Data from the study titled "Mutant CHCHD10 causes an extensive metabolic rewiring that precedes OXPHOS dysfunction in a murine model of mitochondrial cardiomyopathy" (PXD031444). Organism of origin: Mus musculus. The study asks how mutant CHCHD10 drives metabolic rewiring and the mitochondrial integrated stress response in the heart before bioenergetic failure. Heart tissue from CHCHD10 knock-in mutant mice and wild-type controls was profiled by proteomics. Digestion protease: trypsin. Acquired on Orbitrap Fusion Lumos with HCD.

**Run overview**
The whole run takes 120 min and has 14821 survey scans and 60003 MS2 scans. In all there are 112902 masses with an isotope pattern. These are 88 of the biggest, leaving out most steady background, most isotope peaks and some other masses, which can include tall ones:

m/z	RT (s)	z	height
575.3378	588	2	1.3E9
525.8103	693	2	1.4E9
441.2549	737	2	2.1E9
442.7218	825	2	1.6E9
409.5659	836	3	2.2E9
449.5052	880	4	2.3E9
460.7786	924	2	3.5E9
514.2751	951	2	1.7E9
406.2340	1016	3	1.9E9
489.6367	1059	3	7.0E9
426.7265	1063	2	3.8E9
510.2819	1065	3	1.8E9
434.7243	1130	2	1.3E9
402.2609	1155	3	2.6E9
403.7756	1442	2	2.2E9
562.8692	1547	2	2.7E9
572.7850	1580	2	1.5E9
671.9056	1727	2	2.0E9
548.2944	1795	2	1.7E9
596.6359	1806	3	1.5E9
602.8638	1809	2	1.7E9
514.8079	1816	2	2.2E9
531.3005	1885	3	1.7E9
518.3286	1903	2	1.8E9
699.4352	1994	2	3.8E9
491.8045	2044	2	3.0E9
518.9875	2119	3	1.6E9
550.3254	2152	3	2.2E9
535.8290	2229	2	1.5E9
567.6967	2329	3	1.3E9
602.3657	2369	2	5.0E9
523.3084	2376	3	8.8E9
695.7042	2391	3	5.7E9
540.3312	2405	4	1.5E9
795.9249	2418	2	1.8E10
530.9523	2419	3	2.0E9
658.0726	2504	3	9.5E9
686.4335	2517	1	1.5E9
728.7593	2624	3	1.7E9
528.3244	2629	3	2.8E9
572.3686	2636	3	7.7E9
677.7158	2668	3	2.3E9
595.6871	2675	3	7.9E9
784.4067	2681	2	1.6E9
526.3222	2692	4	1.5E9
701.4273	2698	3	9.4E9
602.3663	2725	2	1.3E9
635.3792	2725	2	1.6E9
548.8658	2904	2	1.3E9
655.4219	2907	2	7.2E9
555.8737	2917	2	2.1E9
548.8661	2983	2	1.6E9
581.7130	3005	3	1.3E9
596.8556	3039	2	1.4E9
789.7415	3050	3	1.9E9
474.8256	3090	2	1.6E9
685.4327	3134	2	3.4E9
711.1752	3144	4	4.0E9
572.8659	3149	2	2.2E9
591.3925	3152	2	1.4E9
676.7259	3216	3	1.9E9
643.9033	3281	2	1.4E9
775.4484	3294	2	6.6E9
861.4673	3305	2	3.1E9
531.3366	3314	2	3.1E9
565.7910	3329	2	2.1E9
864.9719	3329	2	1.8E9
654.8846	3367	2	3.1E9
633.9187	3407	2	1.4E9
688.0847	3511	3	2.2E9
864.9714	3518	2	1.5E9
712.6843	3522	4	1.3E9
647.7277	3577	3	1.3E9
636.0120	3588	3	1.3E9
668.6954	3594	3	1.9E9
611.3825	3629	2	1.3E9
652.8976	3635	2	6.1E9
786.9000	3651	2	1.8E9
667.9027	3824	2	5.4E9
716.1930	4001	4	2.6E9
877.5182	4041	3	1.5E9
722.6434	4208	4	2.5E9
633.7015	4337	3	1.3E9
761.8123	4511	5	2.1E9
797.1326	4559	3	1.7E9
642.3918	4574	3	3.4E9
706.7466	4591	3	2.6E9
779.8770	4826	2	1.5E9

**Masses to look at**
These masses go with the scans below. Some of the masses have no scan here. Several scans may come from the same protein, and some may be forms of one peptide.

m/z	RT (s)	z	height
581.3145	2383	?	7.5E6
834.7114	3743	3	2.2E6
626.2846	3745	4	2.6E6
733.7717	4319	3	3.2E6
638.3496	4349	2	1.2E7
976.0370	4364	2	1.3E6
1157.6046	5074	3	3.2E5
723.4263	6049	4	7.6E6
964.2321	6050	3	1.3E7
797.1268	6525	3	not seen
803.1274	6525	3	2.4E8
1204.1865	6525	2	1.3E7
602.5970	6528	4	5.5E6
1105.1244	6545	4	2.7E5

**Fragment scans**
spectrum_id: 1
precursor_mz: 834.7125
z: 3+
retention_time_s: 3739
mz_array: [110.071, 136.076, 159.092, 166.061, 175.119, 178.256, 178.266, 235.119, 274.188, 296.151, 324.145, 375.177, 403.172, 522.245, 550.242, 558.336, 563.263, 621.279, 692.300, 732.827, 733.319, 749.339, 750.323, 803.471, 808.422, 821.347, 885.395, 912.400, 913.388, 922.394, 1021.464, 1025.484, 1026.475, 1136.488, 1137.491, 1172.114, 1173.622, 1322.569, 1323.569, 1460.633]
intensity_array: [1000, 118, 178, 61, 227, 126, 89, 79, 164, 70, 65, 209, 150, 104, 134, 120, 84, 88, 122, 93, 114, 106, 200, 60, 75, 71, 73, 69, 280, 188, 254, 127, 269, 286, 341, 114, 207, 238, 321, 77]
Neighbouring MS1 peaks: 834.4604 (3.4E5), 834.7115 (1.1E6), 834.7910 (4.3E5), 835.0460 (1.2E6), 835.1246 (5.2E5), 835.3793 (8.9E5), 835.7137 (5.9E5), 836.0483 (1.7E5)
Explained peaks:
mz,ion
175.119,y1
274.188,y2
563.263,y4
692.300,y5
821.347,y6
922.394,y7
1021.464,y8
1136.488,y9
1322.569,y10
403.172,b4-NH3
550.242,b5-NH3
621.279,b6-NH3
749.339,b7-H2O
750.323,b7-NH3
912.400,b8-H2O
913.388,b8-NH3
1025.484,b9-H2O
1026.475,b9-NH3
732.827,b12-NH3++
235.119,int PH
296.151,int HW-CO
324.145,int HW
110.071,immonium H
136.076,immonium Y
159.092,immonium W
1137.491,y9 isotope
1323.569,y10 isotope
Candidates, best first:
#1 QGPHFAEYLHWDVTEEC(cam)EVR [99%]
Protein: Myomesin 2 (Myom2, Q14BI5)

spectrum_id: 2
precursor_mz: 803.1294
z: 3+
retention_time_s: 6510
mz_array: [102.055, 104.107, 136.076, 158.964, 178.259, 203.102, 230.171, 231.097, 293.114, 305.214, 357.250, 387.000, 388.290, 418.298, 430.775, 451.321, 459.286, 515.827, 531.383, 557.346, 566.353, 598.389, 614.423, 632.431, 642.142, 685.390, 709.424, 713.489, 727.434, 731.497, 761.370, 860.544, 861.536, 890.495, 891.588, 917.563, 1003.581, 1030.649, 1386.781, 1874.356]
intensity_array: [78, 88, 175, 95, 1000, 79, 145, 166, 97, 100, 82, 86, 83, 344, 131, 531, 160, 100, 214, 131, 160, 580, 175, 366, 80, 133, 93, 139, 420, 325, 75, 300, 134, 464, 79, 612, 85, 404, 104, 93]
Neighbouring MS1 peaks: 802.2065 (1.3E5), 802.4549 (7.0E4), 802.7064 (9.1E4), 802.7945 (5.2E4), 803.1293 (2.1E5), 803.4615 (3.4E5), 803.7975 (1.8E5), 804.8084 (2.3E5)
Explained peaks:
mz,ion
451.321,y1
598.389,y2
727.434,y3
890.495,y4
1003.581,y5
418.298,b1
531.383,b2
632.431,b3
731.497,b4
860.544,b5
917.563,b6
1030.649,b7
709.424,y3-H2O
614.423,b3-H2O
713.489,b4-H2O
1386.781,b11-H2O
203.102,int TE-CO
231.097,int TE
293.114,int YE
102.055,immonium E
136.076,immonium Y
305.214,intact tag
Candidates, best first:
#1 (tmtpro)-ILTVEGLTEGSLYEFK(tmtpro) [99%]
Protein: Myomesin 2 (Myom2, Q14BI5)

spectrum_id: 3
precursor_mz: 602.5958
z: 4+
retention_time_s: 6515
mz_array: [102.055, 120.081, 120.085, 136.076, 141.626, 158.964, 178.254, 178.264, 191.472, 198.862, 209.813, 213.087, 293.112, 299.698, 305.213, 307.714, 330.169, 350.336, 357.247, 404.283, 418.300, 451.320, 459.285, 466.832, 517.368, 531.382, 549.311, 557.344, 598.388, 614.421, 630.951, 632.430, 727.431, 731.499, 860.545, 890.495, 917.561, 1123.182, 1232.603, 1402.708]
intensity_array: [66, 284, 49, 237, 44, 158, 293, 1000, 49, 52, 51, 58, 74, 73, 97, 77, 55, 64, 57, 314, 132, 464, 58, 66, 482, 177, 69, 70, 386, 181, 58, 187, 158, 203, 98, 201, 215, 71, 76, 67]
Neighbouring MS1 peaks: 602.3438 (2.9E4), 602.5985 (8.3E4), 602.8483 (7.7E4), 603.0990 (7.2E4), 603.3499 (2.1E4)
The same neutral mass as scan 2, in a different charge state and at about the same time. The peaks in common include that scan's b3, b4, b5, b6, y1, y2, y3 and y4.
Explained peaks:
mz,ion
451.320,y1
598.388,y2
299.698,y2++
727.431,y3
890.495,y4
418.300,b1
531.382,b2
632.430,b3
731.499,b4
860.545,b5
917.561,b6
614.421,b3-H2O
293.112,int YE
102.055,immonium E
120.081,immonium F
136.076,immonium Y
305.213,intact tag
Candidates, best first:
#1 (tmtpro)-ILTVEGLTEGSLYEFK(tmtpro) [99%]
Protein: Myomesin 2 (Myom2, Q14BI5)

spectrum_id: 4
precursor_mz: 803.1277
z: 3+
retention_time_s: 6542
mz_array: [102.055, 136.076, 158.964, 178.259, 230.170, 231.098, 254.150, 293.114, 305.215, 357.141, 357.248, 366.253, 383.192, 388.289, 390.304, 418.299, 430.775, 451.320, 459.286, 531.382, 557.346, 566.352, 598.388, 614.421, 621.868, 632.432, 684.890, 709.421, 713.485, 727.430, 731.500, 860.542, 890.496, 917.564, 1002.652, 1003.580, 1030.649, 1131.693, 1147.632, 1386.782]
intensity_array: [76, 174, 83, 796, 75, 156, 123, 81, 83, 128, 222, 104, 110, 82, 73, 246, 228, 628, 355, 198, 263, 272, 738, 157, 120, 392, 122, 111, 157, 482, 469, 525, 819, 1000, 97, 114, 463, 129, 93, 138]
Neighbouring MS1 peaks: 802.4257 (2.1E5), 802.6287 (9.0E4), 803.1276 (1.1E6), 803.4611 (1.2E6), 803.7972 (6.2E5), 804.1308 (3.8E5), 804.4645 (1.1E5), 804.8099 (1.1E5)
Same precursor as scan 2. Recurring here: that scan's b5, b6, b7, y1, y2, y3, y4 and y5.
Explained peaks:
mz,ion
451.320,y1
598.388,y2
727.430,y3
890.496,y4
1003.580,y5
1147.632,y7
418.299,b1
531.382,b2
632.432,b3
731.500,b4
860.542,b5
917.564,b6
1030.649,b7
1131.693,b8
709.421,y3-H2O
614.421,b3-H2O
713.485,b4-H2O
1386.782,b11-H2O
390.304,a1
1002.652,a7
231.098,int TE
293.114,int YE
102.055,immonium E
136.076,immonium Y
305.215,intact tag
Candidates, best first:
#1 (tmtpro)-ILTVEGLTEGSLYEFK(tmtpro) [99%]
Protein: Myomesin 2 (Myom2, Q14BI5)

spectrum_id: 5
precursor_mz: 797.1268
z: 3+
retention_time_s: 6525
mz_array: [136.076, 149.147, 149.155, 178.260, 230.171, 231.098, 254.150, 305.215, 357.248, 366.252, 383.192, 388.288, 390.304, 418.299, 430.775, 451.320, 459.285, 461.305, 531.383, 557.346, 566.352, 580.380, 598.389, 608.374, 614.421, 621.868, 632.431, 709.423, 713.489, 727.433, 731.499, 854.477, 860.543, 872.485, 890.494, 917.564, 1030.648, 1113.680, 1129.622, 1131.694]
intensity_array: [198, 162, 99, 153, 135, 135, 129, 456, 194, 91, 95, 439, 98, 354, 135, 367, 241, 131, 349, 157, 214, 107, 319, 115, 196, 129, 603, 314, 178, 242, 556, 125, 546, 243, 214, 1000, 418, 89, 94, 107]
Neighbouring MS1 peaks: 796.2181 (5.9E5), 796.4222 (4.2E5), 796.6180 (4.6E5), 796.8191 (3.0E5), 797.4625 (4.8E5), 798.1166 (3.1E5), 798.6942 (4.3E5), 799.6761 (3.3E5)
Explained peaks:
mz,ion
451.320,y1
598.389,y2
727.433,y3
890.494,y4
418.299,b1
531.383,b2
632.431,b3
731.499,b4
860.543,b5
917.564,b6
1030.648,b7
1131.694,b8
580.380,y2-H2O
709.423,y3-H2O
872.485,y4-H2O
1129.622,y7-H2O
614.421,b3-H2O
713.489,b4-H2O
1113.680,b8-H2O
390.304,a1
383.192,int GLTE(-h2o)
136.076,immonium Y
305.215,intact tag
Candidates, best first:
#1 (tmtpro)-ILTVEGLTE(-h2o)GSLYEFK(tmtpro) [40%]
#2 (tmtpro)-ILTVEGLTEGS(-h2o)LYEFK(tmtpro) [35%]
#3 (tmtpro)-ILTVEGLT(-h2o)EGSLYEFK(tmtpro) [5%]
Too few site-determining ions to place the modification firmly.
Protein: Myomesin 2 (Myom2, Q14BI5)

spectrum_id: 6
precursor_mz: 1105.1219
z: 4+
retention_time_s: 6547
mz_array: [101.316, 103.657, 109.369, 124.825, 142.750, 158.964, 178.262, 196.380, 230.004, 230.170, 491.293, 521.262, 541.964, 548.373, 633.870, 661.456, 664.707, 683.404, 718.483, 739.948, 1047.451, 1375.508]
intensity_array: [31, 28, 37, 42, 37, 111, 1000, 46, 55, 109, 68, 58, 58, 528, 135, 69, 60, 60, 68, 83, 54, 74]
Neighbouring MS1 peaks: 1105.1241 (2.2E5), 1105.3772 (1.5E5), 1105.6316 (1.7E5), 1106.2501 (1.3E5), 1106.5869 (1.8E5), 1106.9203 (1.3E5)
Explained peaks:
mz,ion
548.373,y2
661.456,y3
491.293,b1
633.870,b5++
683.404,b6++
739.948,b7++
Candidates, best first:
#1 (tmtpro)-WLK(tmtpro)DDVLYETETPPDLEK(tmtpro)GVC(cam)ELLIPK(tmtpro) [60%]
Protein: Myomesin 2 (Myom2, Q14BI5), if the peptide is right

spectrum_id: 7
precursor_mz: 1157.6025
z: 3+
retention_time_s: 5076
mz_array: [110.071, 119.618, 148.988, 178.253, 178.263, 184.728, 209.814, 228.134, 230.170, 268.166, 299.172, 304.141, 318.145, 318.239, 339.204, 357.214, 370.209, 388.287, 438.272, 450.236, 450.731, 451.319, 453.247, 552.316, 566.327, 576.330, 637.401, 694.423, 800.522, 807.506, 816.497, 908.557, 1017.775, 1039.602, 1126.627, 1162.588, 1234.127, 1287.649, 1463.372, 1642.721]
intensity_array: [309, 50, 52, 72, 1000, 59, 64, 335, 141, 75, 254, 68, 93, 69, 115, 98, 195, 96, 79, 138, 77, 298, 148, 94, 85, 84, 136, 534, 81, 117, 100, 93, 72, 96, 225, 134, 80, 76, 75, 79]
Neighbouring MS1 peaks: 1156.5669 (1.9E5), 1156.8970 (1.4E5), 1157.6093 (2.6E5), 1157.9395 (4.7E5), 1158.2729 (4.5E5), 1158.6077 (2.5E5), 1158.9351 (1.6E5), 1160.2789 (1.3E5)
Explained peaks:
mz,ion
451.319,y1
637.401,y2
694.423,y3
807.506,y4
908.557,y5
1039.602,y6
1126.627,y7
1234.127,y19++
228.134,b2
299.172,b3
370.209,b4
339.204,y3-NH3++
566.327,b6-H2O
318.145,int PYG
357.214,int AALT
110.071,immonium H
Candidates, best first:
#1 VQAALTVPSHPYGITLLNC(cam)DGHSMTLGWK(tmtpro) [90%]
Protein: Myomesin 2 (Myom2, Q14BI5)

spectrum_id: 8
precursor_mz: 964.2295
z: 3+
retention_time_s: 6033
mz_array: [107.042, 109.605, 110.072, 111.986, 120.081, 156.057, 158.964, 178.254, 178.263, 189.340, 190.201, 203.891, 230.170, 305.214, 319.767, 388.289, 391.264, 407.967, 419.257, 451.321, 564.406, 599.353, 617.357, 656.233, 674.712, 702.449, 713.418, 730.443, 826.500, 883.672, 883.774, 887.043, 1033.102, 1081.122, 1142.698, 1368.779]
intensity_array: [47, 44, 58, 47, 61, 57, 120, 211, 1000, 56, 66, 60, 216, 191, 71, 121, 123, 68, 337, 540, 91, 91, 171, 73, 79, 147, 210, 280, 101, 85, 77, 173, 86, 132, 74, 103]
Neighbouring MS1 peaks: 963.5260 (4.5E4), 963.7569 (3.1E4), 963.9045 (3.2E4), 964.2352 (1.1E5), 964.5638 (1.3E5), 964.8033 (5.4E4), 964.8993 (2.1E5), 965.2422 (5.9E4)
Explained peaks:
mz,ion
451.321,y1
713.418,y3
826.500,y4
1081.122,y13++
419.257,b1
617.357,b3
730.443,b4
887.043,b11++
1033.102,b13++
599.353,b3-H2O
391.264,a1
702.449,a4
120.081,immonium F
305.214,intact tag
Candidates, best first:
#1 (tmtpro)-NPTIPLK(tmtpro)SELAYEIFDK(tmtpro) [90%]
Protein: Myomesin 2 (Myom2, Q14BI5)

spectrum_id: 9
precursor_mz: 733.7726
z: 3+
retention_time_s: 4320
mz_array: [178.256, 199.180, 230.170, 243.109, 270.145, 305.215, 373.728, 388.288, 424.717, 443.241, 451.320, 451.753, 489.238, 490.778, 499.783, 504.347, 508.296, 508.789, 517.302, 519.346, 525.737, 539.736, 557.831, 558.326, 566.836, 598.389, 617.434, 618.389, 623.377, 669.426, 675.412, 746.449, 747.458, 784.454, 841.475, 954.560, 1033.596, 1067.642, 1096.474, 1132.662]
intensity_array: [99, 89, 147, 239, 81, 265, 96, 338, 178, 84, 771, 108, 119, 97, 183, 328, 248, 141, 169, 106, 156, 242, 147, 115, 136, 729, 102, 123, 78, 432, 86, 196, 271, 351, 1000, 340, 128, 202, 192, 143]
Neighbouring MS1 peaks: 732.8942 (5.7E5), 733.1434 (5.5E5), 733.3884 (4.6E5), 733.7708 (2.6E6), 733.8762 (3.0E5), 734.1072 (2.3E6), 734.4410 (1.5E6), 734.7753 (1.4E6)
Explained peaks:
mz,ion
451.320,y1
598.389,y2
669.426,y3
784.454,y4
841.475,y5
954.560,y6
1067.642,y7
504.347,b2
618.389,b3
746.449,b4
373.728,b4++
1033.596,b7
517.302,b7++
1132.662,b8
566.836,b8++
623.377,b9++
451.753,b6-H2O++
508.296,b7-H2O++
508.789,b7-NH3++
557.831,b8-H2O++
558.326,b8-NH3++
243.109,int NQ
675.412,int K(tmtpro)NQ
305.215,intact tag
Candidates, best first:
#1 AK(tmtpro)NQSSLVLIGDAFK(tmtpro) [99%]
Protein: Myomesin 2 (Myom2, Q14BI5)

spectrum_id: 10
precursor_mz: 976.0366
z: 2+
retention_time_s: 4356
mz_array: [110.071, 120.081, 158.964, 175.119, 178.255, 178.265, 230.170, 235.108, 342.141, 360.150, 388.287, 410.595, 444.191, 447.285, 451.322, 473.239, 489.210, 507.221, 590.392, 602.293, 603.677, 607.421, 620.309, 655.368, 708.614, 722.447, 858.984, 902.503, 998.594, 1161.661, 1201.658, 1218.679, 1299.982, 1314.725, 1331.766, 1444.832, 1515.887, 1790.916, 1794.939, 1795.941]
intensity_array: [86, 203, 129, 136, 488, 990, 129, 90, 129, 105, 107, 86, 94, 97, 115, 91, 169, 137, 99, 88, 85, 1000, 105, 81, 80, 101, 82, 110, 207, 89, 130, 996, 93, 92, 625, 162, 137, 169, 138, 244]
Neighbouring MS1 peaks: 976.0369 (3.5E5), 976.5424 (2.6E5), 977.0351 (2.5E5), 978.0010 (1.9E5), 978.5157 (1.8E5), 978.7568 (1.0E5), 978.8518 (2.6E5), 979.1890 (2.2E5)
Explained peaks:
mz,ion
175.119,y1
607.421,y2
722.447,y3
998.594,y5
1161.661,y6
1218.679,y7
1331.766,y8
1515.887,y10
858.984,y13++
902.503,y14++
235.108,b2
507.221,b6
620.309,b7
590.392,y2-NH3
1201.658,y7-NH3
1314.725,y8-NH3
489.210,b6-H2O
602.293,b7-H2O
120.081,immonium F
Candidates, best first:
#1 FSGGSAIIGYYLDK(tmtpro)R [99%]
Protein: Myomesin 2 (Myom2, Q14BI5)

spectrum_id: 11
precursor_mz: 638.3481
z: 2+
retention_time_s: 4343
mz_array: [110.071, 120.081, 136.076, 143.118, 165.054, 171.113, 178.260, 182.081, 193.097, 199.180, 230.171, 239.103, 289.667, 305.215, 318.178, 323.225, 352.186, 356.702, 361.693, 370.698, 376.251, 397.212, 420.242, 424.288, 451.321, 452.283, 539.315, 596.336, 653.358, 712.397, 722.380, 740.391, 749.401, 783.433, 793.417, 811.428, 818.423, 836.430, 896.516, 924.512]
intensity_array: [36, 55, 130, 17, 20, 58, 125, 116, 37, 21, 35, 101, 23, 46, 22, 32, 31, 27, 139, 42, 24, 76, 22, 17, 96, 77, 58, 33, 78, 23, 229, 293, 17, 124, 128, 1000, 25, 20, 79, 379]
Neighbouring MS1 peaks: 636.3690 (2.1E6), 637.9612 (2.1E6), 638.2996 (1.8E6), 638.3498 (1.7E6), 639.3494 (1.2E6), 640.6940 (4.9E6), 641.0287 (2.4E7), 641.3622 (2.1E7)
Explained peaks:
mz,ion
182.081,y1
239.103,y2
352.186,y3
452.283,b1
539.315,b2
596.336,b3
653.358,b4
740.391,b5
811.428,b6
924.512,b7
722.380,b5-H2O
793.417,b6-H2O
424.288,a1
712.397,a5
783.433,a6
896.516,a7
143.118,int IG-CO
171.113,int IG
120.081,immonium F
136.076,immonium Y
305.215,intact tag
Candidates, best first:
#1 (tmtpro)-FSGGSAIIGY [99%]
Protein: Myomesin 2 (Myom2, Q14BI5)

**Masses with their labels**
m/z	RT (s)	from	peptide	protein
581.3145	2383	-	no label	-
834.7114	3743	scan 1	QGPHFAEYLHWDVTEEC(cam)EVR	Myom2
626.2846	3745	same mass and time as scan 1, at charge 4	QGPHFAEYLHWDVTEEC(cam)EVR	Myom2
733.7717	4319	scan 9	AK(tmtpro)NQSSLVLIGDAFK(tmtpro)	Myom2
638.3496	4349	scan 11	(tmtpro)-FSGGSAIIGY	Myom2
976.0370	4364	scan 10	FSGGSAIIGYYLDK(tmtpro)R	Myom2
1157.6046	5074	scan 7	VQAALTVPSHPYGITLLNC(cam)DGHSMTLGWK(tmtpro)	Myom2
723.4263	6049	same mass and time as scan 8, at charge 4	(tmtpro)-NPTIPLK(tmtpro)SELAYEIFDK(tmtpro)	Myom2
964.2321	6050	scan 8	(tmtpro)-NPTIPLK(tmtpro)SELAYEIFDK(tmtpro)	Myom2
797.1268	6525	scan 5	(tmtpro)-ILTVEGLTE(-h2o)GSLYEFK(tmtpro) (site uncertain)	Myom2
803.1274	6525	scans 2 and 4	(tmtpro)-ILTVEGLTEGSLYEFK(tmtpro)	Myom2
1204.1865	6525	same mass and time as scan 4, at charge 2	(tmtpro)-ILTVEGLTEGSLYEFK(tmtpro)	Myom2
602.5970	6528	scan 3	(tmtpro)-ILTVEGLTEGSLYEFK(tmtpro)	Myom2
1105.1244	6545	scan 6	(tmtpro)-WLK(tmtpro)DDVLYETETPPDLEK(tmtpro)GVC(cam)ELLIPK(tmtpro) (uncertain)	Myom2, if the peptide is right

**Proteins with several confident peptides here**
- Scans 1, 2, 3, 4, 5, 7, 8, 9, 10 and 11: 7 peptides of Myomesin 2 (Myom2, Q14BI5). These scans cover residues 704-732, 736-750, 769-784, 1013-1029, 1097-1111 and 1128-1147 of its 1463 residues. Scan 6 may belong here too.